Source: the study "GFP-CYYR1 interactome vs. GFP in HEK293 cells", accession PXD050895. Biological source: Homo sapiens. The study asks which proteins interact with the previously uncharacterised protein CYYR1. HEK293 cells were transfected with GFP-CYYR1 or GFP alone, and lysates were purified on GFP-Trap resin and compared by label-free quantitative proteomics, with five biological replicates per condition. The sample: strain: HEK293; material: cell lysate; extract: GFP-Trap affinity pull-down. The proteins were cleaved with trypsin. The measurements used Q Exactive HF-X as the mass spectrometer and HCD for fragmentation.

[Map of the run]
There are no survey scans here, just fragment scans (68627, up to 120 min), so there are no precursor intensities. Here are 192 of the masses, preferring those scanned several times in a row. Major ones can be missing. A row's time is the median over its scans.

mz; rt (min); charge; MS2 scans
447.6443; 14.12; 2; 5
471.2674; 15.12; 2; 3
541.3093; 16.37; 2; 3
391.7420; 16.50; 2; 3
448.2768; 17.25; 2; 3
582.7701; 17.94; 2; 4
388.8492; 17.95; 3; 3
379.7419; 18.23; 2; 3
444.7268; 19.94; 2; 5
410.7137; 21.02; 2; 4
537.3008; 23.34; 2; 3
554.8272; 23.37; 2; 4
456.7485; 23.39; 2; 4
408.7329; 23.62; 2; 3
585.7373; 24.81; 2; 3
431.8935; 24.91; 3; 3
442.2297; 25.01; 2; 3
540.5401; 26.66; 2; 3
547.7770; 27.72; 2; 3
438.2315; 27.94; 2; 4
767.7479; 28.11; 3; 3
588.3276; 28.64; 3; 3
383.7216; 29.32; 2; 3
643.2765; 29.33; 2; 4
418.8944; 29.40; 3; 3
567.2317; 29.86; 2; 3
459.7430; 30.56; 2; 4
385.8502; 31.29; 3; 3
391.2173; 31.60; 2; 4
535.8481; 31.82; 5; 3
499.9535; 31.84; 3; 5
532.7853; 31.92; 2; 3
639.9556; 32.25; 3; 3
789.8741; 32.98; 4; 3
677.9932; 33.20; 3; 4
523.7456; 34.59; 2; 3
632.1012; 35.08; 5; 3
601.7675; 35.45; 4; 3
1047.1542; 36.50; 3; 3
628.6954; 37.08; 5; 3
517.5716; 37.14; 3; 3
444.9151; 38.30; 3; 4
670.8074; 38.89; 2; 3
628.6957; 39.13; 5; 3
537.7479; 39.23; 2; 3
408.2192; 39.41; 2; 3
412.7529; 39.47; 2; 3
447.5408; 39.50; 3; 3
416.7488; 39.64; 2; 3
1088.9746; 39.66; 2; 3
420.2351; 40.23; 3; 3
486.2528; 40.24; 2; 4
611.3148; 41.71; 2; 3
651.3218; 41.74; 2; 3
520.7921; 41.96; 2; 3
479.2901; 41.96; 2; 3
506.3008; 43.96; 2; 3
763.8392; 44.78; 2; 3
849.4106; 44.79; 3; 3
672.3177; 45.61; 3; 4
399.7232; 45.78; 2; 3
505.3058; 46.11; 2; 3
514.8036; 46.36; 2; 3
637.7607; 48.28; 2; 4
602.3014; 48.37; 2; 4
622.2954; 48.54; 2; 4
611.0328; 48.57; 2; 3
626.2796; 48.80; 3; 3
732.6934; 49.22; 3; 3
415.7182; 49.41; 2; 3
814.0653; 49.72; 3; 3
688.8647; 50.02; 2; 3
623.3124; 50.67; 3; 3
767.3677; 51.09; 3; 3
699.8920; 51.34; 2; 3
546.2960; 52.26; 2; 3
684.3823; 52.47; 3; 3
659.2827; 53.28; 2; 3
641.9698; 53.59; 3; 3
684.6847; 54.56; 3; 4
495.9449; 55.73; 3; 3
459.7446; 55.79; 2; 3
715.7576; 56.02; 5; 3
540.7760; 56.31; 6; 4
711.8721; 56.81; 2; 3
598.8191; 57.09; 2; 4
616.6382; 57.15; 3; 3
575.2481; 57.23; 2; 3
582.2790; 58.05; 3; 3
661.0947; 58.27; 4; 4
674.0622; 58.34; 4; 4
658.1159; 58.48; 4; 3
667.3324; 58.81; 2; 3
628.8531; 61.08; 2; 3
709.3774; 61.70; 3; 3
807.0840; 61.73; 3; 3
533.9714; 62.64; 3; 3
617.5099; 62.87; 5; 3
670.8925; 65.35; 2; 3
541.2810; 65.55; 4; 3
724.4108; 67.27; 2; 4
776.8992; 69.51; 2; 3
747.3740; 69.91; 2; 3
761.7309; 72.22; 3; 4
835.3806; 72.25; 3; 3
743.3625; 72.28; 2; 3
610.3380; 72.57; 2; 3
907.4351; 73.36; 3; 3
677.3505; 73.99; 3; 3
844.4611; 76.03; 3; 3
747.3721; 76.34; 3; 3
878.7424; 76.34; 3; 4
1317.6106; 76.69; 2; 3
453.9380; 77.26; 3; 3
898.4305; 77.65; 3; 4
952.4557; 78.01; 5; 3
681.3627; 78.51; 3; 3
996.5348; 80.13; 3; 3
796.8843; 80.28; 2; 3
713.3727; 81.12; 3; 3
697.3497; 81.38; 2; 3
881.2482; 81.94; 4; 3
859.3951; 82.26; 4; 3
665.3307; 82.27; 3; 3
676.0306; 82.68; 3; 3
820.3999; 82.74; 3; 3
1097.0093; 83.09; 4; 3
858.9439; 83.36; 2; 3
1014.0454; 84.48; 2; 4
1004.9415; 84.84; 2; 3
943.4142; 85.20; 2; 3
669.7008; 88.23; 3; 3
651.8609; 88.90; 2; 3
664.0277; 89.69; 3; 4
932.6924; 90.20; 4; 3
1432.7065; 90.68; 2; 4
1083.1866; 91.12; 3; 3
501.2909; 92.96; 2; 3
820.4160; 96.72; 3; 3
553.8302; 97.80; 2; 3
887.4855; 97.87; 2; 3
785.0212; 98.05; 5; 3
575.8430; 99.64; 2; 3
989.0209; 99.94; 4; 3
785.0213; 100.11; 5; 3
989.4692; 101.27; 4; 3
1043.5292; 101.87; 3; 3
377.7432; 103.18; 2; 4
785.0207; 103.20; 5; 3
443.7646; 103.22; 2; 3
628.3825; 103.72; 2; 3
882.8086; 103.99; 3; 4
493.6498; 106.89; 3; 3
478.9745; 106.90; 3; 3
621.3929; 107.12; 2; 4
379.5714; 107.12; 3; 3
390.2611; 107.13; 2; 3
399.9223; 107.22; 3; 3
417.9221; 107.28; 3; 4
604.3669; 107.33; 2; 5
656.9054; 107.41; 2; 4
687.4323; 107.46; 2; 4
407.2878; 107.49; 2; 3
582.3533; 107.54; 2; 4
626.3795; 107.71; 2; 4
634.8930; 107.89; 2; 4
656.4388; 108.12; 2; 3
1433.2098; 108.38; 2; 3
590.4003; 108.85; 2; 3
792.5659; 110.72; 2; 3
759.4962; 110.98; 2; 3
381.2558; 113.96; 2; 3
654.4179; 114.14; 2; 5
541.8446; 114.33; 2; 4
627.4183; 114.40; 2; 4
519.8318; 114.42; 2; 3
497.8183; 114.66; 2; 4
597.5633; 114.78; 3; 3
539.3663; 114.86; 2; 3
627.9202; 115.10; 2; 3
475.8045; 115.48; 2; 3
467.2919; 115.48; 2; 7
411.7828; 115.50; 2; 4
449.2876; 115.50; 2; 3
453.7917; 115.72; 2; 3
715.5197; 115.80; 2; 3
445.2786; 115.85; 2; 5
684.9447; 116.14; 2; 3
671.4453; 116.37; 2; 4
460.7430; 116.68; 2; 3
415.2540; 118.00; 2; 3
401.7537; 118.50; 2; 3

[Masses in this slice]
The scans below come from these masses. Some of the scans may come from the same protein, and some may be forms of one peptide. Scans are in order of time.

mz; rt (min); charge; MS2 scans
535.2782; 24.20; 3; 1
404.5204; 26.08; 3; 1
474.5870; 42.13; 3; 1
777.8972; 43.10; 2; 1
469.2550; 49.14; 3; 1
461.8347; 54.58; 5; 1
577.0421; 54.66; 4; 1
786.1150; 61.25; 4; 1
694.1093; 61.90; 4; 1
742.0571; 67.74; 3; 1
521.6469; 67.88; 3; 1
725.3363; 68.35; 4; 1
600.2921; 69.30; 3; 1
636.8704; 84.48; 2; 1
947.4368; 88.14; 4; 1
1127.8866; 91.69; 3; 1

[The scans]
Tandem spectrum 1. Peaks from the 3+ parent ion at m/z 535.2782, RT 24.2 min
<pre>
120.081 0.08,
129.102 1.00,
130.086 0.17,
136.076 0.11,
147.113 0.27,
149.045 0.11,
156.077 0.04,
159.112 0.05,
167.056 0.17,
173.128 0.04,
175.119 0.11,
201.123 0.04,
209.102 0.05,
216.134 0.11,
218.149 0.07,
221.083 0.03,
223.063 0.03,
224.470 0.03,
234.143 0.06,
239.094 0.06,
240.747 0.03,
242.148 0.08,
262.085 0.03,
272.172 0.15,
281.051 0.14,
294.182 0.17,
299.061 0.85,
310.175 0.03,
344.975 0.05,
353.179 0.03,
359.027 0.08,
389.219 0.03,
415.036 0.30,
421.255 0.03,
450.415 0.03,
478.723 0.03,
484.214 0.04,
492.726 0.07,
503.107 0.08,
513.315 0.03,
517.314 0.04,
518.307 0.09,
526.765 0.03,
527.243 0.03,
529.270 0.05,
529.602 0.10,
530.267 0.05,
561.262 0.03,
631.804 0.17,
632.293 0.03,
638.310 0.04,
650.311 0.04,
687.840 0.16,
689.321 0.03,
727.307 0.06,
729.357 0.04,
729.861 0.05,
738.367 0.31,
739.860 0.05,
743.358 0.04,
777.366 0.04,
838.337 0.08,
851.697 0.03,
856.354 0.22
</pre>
Potential peptides:
#1 KTVENLRNDMNAAK: very likely, 90%
Protein: Leucine-rich repeat-containing protein 1 (LRRC1, Q9BTT6)
Peaks accounted for:
mz,ion
129.102,y1-H2O
130.086,y1-NH3
147.113,y1
201.123,y2-NH3
218.149,y2
421.255,b7²⁺
529.270,p-H2O³⁺
529.602,p-NH3³⁺
638.310,y11²⁺
687.840,y12²⁺
729.357,b13²⁺
729.861,y13-NH3²⁺
738.367,y13²⁺

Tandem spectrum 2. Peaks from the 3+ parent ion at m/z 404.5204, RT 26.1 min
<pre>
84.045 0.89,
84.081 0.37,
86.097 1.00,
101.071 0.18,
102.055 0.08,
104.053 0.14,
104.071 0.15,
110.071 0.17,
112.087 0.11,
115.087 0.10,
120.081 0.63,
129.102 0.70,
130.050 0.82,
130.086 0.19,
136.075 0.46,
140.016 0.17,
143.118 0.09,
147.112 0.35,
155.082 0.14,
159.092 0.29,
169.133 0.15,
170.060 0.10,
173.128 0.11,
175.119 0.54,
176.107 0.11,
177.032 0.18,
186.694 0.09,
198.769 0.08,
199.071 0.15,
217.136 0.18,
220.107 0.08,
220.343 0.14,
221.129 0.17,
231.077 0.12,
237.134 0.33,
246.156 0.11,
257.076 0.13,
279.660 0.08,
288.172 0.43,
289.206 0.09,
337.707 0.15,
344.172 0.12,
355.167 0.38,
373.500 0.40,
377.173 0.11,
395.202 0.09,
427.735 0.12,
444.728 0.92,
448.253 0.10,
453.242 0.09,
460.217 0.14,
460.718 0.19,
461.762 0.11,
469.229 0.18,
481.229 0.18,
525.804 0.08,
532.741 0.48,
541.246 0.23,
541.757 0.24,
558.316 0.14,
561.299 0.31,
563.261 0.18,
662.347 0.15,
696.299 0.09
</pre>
Potential peptides: unidentified

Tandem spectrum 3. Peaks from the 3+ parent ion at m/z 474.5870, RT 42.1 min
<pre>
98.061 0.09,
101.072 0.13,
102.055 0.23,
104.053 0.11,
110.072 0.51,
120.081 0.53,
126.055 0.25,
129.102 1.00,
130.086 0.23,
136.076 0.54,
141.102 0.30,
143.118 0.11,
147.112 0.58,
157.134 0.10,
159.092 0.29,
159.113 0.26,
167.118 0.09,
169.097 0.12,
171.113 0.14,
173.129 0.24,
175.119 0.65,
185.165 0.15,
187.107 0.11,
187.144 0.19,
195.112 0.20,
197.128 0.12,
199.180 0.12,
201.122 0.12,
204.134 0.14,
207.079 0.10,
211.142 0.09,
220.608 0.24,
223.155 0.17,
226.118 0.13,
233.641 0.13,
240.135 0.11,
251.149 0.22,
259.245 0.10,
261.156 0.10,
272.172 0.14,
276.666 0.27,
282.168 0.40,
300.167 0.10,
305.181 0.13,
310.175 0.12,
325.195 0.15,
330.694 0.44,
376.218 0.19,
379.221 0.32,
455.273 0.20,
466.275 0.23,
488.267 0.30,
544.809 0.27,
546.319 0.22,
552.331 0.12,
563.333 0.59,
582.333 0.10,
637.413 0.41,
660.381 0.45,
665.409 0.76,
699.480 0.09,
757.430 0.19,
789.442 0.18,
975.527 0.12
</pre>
Potential peptides:
#1 M[+15.9949]SVIWDKAVATGK: very likely, 95%
Protein: Dihydropyrimidinase-related protein 3 (DPYSL3, Q14195)
Peaks accounted for:
mz,ion
104.053,immonium M
129.102,y1-H2O
130.086,y1-NH3
147.112,y1
159.092,immonium W
187.107,y2-NH3
204.134,y2
207.079,a2
305.181,y3
376.218,y4
488.267,y9²⁺
544.809,y10²⁺
546.319,y6
789.442,y8
975.527,y9
Likely also present: ARNLPLPPPPPPR, charge 3, m/z 474.62; its peaks: y1 175.119, y2 272.172, b4 455.273, y4 466.275, y6 660.381, b6 665.409, y7 757.430

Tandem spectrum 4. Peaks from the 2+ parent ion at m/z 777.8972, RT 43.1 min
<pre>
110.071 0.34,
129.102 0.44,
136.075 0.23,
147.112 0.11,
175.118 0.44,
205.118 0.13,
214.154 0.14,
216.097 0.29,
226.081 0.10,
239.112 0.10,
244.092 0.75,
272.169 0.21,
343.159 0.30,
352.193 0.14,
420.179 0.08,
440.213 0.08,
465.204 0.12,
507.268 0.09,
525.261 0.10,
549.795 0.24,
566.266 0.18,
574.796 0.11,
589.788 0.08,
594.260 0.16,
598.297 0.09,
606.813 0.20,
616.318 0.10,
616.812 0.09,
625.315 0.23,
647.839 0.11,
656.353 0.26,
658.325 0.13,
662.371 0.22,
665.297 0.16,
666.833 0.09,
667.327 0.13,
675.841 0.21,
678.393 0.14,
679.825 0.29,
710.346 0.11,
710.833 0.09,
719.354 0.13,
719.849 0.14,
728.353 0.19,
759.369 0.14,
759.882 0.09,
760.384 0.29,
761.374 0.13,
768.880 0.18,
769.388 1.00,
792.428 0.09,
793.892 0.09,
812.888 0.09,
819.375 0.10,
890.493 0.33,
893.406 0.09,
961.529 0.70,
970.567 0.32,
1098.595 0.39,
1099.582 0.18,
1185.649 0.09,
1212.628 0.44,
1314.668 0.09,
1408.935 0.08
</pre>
Potential peptides:
#1 NEVNHAIDRVTTSV: near certain, 99%
Protein: Leucine-rich repeat-containing protein 1 (LRRC1, Q9BTT6)
Peaks accounted for:
mz,ion
110.071,immonium H
205.118,y2
216.097,a2
226.081,b2-H2O
244.092,b2
343.159,b3
525.261,b9²⁺
549.795,y10²⁺
566.266,a5
574.796,b10²⁺
594.260,b5
598.297,y11-NH3²⁺
606.813,y11²⁺
616.318,b11-H2O²⁺
616.812,b11-NH3²⁺
625.315,b11²⁺
647.839,y12-NH3²⁺
656.353,y12²⁺
662.371,y6
665.297,b6
666.833,b12-H2O²⁺
667.327,b12-NH3²⁺
675.841,b12²⁺
710.346,b13-H2O²⁺
710.833,b13-NH3²⁺
719.354,b13²⁺
719.849,b13²⁺ iso1
768.880,p-H2O²⁺
769.388,p-NH3²⁺
890.493,y8
893.406,b8
961.529,y9
1098.595,y10
1212.628,y11

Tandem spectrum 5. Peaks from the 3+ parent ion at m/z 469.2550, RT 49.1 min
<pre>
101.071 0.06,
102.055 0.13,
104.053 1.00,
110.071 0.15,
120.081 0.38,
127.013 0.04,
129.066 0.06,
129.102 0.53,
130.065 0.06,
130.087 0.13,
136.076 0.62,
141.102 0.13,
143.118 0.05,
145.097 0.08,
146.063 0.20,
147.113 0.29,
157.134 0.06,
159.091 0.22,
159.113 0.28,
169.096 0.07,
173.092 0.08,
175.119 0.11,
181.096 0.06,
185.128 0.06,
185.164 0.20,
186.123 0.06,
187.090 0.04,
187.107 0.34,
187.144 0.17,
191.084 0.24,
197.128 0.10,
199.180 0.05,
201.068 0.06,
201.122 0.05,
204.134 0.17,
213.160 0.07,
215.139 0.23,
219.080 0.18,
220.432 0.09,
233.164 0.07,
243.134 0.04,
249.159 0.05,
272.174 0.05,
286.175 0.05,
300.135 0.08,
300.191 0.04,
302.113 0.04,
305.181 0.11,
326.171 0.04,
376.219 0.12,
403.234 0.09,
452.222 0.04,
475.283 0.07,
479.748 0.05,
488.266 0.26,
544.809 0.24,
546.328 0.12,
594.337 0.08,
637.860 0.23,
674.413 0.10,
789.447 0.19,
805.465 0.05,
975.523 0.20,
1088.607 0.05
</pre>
Compared with scan 3, the neutral mass is about 16.00 Da lighter. Shared peaks include scan 3's y2, y3, y4, y6, y8, y9, y9²⁺ and y10²⁺.
Potential peptides:
#1 MSVIWDKAVATGK: near certain, 99%
Protein: Dihydropyrimidinase-related protein 3 (DPYSL3, Q14195)
Peaks accounted for:
mz,ion
104.053,immonium M
129.102,y1-H2O
130.087,y1-NH3
145.097,internal AT-CO
147.113,y1
159.091,immonium W
173.092,internal AT
185.164,internal VI-CO
186.123,y2-H2O
187.107,y2-NH3
191.084,a2
201.068,b2-H2O
204.134,y2
213.160,internal VI
219.080,b2
300.135,b3-H2O
300.191,internal SVI
302.113,internal WD
305.181,y3
376.219,y4
475.283,y5
479.748,y9-NH3²⁺
488.266,y9²⁺
544.809,y10²⁺
546.328,y6
594.337,y11²⁺
637.860,y12²⁺
674.413,y7
789.447,y8
975.523,y9
1088.607,y10

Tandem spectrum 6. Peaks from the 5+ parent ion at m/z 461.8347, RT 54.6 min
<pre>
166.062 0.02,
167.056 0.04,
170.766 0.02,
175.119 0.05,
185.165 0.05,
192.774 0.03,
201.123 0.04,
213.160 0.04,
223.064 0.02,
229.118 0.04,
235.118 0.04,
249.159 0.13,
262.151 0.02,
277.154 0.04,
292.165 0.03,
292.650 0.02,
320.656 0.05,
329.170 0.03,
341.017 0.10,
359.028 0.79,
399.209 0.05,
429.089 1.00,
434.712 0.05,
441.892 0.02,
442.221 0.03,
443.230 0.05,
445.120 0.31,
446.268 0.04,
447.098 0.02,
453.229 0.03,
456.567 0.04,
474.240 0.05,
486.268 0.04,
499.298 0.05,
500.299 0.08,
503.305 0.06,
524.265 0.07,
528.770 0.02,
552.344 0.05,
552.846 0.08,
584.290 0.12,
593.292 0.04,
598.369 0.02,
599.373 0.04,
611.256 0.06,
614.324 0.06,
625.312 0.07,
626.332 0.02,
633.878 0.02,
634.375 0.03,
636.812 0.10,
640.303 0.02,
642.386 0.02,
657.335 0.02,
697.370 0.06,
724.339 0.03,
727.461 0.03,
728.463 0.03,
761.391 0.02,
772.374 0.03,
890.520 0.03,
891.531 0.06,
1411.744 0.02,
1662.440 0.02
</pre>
Potential peptides:
#1 KYHIDLDPHFNDILGQHSR: near certain, 99%
Protein: Casein kinase II subunit alpha' (CSNK2A2, P19784)
Peaks accounted for:
mz,ion
175.119,y1
262.151,y2
292.165,b2
292.650,y5²⁺
320.656,b5-NH3²⁺
329.170,b5²⁺
399.209,y3
434.712,b7-NH3²⁺
441.892,y11³⁺
443.230,b7²⁺
474.240,y12³⁺
584.290,y5
640.303,b5-NH3
657.335,b5
697.370,y6
Likely also present: RISEQFTAMFR, charge 3, m/z 462.57; its peaks: y3 453.229, b4 486.268, y4 524.265, b5 614.324, y5 625.312, b6 761.391

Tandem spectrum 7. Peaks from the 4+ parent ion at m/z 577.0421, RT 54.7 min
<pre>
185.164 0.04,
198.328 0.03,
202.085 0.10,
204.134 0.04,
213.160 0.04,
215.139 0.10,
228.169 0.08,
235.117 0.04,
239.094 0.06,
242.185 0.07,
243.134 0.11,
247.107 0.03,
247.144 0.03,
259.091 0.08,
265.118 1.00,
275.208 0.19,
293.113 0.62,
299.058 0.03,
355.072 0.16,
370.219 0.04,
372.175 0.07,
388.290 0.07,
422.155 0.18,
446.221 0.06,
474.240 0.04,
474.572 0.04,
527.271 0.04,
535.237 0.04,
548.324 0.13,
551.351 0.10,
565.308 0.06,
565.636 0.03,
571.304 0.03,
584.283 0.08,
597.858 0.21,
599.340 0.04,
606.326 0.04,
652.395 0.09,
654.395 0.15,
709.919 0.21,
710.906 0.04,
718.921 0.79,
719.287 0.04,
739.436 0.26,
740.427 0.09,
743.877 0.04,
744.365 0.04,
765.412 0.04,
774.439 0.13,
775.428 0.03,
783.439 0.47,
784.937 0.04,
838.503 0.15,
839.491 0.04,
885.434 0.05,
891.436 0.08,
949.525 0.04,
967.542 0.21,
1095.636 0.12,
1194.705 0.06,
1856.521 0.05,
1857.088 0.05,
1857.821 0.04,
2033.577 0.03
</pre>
Potential peptides:
#1 KYHIDLDPHFNDILGQHSR: toss-up, 60%
Protein: Casein kinase II subunit alpha' (CSNK2A2, P19784), if the peptide is right
Peaks accounted for:
mz,ion
474.240,y12³⁺
474.572,y12³⁺ iso1
527.271,y4
584.283,y5
885.434,b7
Likely also present: YEEIVKEVSTYIKK, charge 3, m/z 576.99; its peaks: y2 275.208, b2 293.113, y3 388.290, b3 422.155, b4 535.237, y6 739.436, y7 838.503, y8 967.542, y9 1095.636, y10 1194.705

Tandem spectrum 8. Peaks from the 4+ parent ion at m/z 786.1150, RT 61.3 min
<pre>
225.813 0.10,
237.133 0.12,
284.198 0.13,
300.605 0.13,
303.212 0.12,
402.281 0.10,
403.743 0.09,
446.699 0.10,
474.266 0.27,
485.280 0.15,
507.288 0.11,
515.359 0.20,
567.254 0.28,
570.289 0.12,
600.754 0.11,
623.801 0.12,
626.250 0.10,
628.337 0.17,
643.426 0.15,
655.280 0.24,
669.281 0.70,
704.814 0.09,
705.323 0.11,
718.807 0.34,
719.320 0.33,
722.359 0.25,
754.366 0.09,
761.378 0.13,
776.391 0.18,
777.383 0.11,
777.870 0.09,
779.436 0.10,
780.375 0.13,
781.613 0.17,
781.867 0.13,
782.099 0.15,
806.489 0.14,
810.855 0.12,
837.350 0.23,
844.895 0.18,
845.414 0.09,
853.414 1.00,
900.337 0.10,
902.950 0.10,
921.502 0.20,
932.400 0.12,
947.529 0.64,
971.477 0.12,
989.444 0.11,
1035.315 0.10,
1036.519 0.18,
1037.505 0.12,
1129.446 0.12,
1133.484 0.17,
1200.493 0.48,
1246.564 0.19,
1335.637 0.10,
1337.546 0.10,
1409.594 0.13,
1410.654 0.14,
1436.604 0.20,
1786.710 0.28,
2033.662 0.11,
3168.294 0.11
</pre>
Potential peptides:
#1 SREYWDYEAHVPSWGNQDDYQLVRK: near certain, 99%
Protein: Casein kinase II subunit alpha' (CSNK2A2, P19784)
Peaks accounted for:
mz,ion
237.133,internal HV
303.212,y2
402.281,y3
403.743,y6²⁺
515.359,y4
600.754,b9²⁺
643.426,y5
669.281,b10²⁺
718.807,b11²⁺
761.378,y12²⁺
781.613,p-H2O⁴⁺
781.867,p-NH3⁴⁺
806.489,y6
810.855,b13²⁺
837.350,b6
844.895,y14-NH3²⁺
853.414,y14²⁺
902.950,y15²⁺
921.502,y7
932.400,b15²⁺
971.477,y16²⁺
989.444,b16²⁺
1129.446,b8
1200.493,b9
1337.546,b10
1436.604,b11

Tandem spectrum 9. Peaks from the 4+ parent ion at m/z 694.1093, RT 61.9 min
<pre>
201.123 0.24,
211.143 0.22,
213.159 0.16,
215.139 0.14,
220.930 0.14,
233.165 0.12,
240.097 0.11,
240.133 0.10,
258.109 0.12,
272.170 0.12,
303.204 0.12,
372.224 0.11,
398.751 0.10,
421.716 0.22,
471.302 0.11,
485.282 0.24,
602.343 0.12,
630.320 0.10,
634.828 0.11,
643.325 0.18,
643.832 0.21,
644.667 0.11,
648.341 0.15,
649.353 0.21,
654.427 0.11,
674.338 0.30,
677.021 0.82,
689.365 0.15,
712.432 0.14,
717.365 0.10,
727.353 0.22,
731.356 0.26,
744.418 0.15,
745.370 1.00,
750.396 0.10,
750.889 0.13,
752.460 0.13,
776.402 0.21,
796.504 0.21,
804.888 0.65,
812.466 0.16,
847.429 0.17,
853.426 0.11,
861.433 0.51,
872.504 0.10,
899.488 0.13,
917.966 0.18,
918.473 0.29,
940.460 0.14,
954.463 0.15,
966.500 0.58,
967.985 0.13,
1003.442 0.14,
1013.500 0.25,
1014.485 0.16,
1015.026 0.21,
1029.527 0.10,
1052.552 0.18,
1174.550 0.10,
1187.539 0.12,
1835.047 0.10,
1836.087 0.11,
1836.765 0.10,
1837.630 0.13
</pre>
Potential peptides:
#1 KETVSEAPPLLFSDEEEKEAQLGVK: very likely, 90%
Protein: WASH complex subunit 2A (WASHC2A, Q641Q2) (or a close relative)
Peaks accounted for:
mz,ion
201.123,internal TV
211.143,internal PL
240.133,b2-H2O
303.204,y3
421.716,b8²⁺
630.320,y11²⁺
644.667,y17³⁺
648.341,b12-NH3²⁺
674.338,b6
677.021,y18³⁺
727.353,b7-H2O
731.356,y13²⁺
744.418,y7
745.370,b7
804.888,y14²⁺
861.433,y15²⁺
872.504,y8
917.966,y16²⁺
918.473,y16²⁺ iso1
966.500,y17²⁺
1015.026,y18²⁺
1052.552,b10

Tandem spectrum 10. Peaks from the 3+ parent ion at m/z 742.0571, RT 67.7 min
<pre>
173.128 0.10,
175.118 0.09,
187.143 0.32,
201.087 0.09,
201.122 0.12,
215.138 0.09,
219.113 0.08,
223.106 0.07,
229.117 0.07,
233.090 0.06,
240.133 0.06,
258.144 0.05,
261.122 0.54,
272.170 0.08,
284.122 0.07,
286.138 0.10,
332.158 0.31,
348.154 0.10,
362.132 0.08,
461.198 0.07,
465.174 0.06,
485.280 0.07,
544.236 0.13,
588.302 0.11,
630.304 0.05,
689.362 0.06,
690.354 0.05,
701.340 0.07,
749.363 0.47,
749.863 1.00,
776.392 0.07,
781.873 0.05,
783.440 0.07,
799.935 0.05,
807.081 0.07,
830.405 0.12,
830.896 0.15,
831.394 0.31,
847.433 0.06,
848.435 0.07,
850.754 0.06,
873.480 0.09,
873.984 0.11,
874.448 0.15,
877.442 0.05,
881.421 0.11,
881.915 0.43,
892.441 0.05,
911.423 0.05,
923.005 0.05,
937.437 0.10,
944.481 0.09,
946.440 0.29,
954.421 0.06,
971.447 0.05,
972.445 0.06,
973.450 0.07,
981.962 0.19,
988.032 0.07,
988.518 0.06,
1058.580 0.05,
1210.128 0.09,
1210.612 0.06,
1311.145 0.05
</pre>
Potential peptides:
#1 YSEVFEAINITNNERVVVK: very likely, 90%
Protein: Casein kinase II subunit alpha' (CSNK2A2, P19784)
Peaks accounted for:
mz,ion
173.128,y3²⁺
223.106,a2
233.090,b2-H2O
362.132,b3-H2O
461.198,b4-H2O
799.935,y14²⁺
873.480,y15²⁺
873.984,y15²⁺ iso1
881.915,b15-H2O²⁺
923.005,y16²⁺
1058.580,y9

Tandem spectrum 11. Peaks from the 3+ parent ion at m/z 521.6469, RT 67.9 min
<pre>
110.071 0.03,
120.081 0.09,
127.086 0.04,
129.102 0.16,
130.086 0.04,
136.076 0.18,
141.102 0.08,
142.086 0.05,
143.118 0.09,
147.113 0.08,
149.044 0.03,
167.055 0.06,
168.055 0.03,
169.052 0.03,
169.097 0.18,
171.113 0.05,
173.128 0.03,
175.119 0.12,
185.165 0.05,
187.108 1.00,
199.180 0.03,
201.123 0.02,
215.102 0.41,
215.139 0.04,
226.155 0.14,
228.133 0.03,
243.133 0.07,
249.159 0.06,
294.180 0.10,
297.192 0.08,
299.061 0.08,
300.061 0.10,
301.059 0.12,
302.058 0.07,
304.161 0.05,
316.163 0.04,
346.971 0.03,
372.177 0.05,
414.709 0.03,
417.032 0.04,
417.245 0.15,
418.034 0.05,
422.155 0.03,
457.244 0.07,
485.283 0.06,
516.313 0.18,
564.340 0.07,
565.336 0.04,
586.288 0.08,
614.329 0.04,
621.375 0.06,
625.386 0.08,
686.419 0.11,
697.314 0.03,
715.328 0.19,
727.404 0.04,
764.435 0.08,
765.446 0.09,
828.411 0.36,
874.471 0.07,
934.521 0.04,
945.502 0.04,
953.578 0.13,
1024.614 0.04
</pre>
Potential peptides:
#1 VDVPKAPGLGLVLER: near certain, 99%
Protein: Pseudouridylate synthase 1 homolog (PUS1, Q9Y606)
Peaks accounted for:
mz,ion
141.102,internal AP-CO
143.118,internal GL-CO
169.097,internal AP
171.113,internal GL
175.119,y1
187.108,a2
215.102,b2
215.139,internal LE-CO
226.155,internal PK
228.133,internal GLG
243.133,internal LE
297.192,internal PKA
304.161,y2
417.245,y3
516.313,y4
565.336,b12-NH3²⁺
625.386,y12²⁺
686.419,y6
764.435,b8
953.578,y9
1024.614,y10
Likely also present: DVIEEYFK, charge 2, m/z 521.76; its peaks: y1 147.113, y2 294.180, y3 457.244, y4 586.288, y5 715.328, y6 828.411

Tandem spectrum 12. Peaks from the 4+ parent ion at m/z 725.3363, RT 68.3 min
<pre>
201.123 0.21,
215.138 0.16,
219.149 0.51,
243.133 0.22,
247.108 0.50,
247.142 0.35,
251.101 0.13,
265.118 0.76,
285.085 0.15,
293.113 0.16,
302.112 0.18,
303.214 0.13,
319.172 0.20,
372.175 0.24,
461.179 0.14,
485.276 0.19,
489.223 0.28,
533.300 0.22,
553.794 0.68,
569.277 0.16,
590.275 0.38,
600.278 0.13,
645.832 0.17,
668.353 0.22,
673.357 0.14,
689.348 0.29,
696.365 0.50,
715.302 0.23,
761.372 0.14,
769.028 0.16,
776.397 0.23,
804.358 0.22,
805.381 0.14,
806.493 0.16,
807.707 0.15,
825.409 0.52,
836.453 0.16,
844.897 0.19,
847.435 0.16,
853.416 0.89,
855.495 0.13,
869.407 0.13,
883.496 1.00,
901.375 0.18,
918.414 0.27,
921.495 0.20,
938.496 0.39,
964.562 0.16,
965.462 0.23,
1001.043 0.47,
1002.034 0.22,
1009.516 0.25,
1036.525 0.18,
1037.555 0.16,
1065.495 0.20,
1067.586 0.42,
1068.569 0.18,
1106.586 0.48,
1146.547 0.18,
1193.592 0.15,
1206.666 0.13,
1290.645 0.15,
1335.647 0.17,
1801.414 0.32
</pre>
Relative to scan 8, this peptide measures about 243.11 Da lighter. Recurring here: that scan's y2, y6, y12²⁺ and y14²⁺.
Potential peptides:
#1 EYWDYEAHVPSWGNQDDYQLVRK: very likely, 90%
Protein: Casein kinase II subunit alpha' (CSNK2A2, P19784)
Peaks accounted for:
mz,ion
265.118,a2
293.113,b2
303.214,y2
461.179,b3-H2O
569.277,y14³⁺
761.372,y12²⁺
769.028,y19³⁺
806.493,y6
844.897,y14-NH3²⁺
853.416,y14²⁺
869.407,y21³⁺
1036.525,y8
1335.647,y11
Likely also present: ATSSGRLPLPSPALEYTLGSR, charge 3, m/z 725.06; its peaks: y3 319.172, y5 533.300, b7 673.357, y6 696.365, y7 825.409, b9 883.496, y8 938.496, b11 1067.586, y10 1106.586

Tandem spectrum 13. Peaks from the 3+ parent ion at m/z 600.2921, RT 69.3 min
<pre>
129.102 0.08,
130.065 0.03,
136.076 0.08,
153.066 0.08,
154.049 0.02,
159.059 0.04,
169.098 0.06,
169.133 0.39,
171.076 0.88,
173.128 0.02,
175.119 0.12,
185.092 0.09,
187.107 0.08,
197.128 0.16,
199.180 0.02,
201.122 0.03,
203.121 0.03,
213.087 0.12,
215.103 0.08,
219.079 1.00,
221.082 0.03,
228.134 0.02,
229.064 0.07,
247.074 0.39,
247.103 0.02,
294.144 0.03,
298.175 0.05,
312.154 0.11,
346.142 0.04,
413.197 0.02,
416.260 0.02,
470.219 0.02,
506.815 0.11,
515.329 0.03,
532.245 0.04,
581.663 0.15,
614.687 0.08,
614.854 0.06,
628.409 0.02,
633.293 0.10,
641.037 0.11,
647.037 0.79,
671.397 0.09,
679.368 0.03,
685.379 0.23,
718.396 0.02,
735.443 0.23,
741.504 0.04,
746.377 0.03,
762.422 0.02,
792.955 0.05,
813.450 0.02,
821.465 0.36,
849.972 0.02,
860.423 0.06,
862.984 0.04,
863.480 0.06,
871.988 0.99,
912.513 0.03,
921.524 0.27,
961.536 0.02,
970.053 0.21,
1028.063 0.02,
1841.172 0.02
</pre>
Potential peptides:
#1 YSEVFEAINITNNER: very likely, 90%
Protein: Casein kinase II subunit alpha' (CSNK2A2, P19784)
Peaks accounted for:
mz,ion
136.076,immonium Y
175.119,y1
532.245,y4
633.293,y5
746.377,y6
860.423,y7
Likely also present: DMVDPVTGDKLTDRDIIVLQR, charge 4, m/z 600.57; its peaks: b2 247.074, b3 346.142, y3 416.260, y4 515.329, y5 628.409

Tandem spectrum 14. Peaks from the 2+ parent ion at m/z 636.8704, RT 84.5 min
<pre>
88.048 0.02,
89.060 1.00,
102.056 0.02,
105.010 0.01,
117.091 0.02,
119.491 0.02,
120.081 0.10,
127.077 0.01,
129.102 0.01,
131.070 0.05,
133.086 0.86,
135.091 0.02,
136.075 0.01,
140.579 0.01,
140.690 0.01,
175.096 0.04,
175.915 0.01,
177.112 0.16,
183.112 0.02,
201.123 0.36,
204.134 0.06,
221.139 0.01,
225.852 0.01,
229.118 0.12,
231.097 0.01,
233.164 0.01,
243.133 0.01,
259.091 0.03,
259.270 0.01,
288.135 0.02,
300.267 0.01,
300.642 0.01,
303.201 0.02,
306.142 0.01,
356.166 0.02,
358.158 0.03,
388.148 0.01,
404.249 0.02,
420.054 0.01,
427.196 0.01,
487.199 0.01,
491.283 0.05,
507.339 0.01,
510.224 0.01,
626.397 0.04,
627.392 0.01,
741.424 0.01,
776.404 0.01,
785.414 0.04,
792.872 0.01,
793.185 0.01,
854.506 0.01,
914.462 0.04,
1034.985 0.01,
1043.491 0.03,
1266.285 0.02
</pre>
Potential peptides: no peptide assigned
Seems to contain ions of: DLEEFFSTVGK, charge 2, m/z 636.31; its peaks: y2 204.134, b2 229.118, y3 303.201, b3 358.158, y4 404.249, y5 491.283, y7 785.414, y8 914.462

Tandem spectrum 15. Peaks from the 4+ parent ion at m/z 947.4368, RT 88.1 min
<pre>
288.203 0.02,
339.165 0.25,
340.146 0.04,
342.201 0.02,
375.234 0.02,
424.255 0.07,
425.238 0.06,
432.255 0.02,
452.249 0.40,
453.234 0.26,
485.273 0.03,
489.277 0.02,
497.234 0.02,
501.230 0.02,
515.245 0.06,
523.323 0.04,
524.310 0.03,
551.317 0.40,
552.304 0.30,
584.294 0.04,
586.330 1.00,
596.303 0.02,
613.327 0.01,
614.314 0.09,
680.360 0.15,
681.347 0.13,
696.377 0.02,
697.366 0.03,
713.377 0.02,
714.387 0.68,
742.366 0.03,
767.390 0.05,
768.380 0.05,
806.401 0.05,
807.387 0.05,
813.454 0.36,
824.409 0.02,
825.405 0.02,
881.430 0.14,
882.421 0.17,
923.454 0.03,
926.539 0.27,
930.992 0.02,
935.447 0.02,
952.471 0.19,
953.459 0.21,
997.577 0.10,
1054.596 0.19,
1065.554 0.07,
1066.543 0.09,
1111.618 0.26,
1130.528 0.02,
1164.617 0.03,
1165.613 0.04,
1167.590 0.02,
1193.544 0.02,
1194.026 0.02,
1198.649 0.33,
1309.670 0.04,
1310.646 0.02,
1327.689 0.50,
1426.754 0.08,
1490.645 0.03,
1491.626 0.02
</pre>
Potential peptides:
#1 RTPSDDEEDNLFAPPKLTDEDFSPFGSGGGLFSGGK: toss-up, 60%
Protein: WASH complex subunit 2A (WASHC2A, Q641Q2) (or a close relative), if the peptide is right
Peaks accounted for:
mz,ion
453.234,y11-H2O²⁺
584.294,y13²⁺
923.454,y11
1167.590,y13
1193.544,b21²⁺
1490.645,b13

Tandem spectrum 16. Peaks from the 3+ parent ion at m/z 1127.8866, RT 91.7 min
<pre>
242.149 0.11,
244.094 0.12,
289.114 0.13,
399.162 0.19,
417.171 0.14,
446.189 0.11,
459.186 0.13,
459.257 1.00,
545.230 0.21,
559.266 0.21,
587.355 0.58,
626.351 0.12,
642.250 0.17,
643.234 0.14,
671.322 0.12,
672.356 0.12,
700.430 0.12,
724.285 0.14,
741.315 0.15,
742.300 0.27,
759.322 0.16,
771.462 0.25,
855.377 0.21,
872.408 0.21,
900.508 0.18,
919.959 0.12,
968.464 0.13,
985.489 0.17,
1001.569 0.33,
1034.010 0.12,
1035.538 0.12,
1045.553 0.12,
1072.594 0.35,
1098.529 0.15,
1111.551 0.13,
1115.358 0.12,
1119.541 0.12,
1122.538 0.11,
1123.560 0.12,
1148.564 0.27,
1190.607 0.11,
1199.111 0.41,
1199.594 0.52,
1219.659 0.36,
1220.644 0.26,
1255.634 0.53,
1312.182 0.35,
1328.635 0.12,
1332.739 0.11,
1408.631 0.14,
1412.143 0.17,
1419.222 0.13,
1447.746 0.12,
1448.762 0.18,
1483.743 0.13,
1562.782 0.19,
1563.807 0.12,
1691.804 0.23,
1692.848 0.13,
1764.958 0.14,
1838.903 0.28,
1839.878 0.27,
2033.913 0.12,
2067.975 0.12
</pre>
Potential peptides:
#1 SNSQQDVILTTQDIFEDDIFATEAIKPSQK: very likely, 90%
Protein: WASH complex subunit 2A (WASHC2A, Q641Q2)
Peaks accounted for:
mz,ion
244.094,internal QD
289.114,b3
399.162,b4-H2O
417.171,b4
446.189,internal TTQD
459.257,y4
545.230,b5
587.355,y5
642.250,b6-H2O
643.234,b6-NH3
700.430,y6
741.315,b7-H2O
742.300,b7-NH3
759.322,b7
771.462,y7
855.377,b8-NH3
872.408,b8
900.508,y8
919.959,y16²⁺
968.464,b9-NH3
985.489,b9
1001.569,y9
1034.010,y18²⁺
1072.594,y10
1148.564,y20²⁺
1219.659,y11
1255.634,y22²⁺
1312.182,y23²⁺
1332.739,y12
1419.222,y25²⁺
1562.782,y14
1838.903,y16

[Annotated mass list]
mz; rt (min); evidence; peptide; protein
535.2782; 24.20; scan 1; KTVENLRNDMNAAK; LRRC1
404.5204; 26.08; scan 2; unknown; -
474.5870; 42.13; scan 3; M[+15.9949]SVIWDKAVATGK; DPYSL3
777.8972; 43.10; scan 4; NEVNHAIDRVTTSV; LRRC1
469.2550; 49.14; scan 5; MSVIWDKAVATGK; DPYSL3
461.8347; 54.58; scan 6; KYHIDLDPHFNDILGQHSR; CSNK2A2
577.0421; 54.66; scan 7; KYHIDLDPHFNDILGQHSR (uncertain); CSNK2A2, if the peptide is right
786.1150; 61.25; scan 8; SREYWDYEAHVPSWGNQDDYQLVRK; CSNK2A2
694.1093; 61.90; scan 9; KETVSEAPPLLFSDEEEKEAQLGVK; WASHC2A (or a close relative)
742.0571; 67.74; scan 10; YSEVFEAINITNNERVVVK; CSNK2A2
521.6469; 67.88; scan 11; VDVPKAPGLGLVLER; PUS1
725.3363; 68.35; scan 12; EYWDYEAHVPSWGNQDDYQLVRK; CSNK2A2
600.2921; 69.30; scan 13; YSEVFEAINITNNER; CSNK2A2
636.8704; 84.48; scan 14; unknown; -
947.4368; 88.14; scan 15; RTPSDDEEDNLFAPPKLTDEDFSPFGSGGGLFSGGK (uncertain); WASHC2A (or a close relative), if the peptide is right
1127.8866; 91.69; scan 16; SNSQQDVILTTQDIFEDDIFATEAIKPSQK; WASHC2A

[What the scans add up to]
- Scans 1 and 4: 2 peptides of Leucine-rich repeat-containing protein 1 (LRRC1, Q9BTT6). These scans cover residues 491-504 and 511-524 of its 524 residues.
- Scans 6, 8, 10, 12 and 13: 5 peptides of Casein kinase II subunit alpha' (CSNK2A2, P19784). These scans cover residues 21-45, 51-69 and 261-279 of its 350 residues. Scan 7 may belong here too.
- Scans 9 and 16: 2 peptides of WASH complex subunit 2A (WASHC2A, Q641Q2). These scans cover residues 716-740 and 1221-1250 of its 1341 residues. 1 of the peptides could also come from a close relative. Scan 15 may belong here too.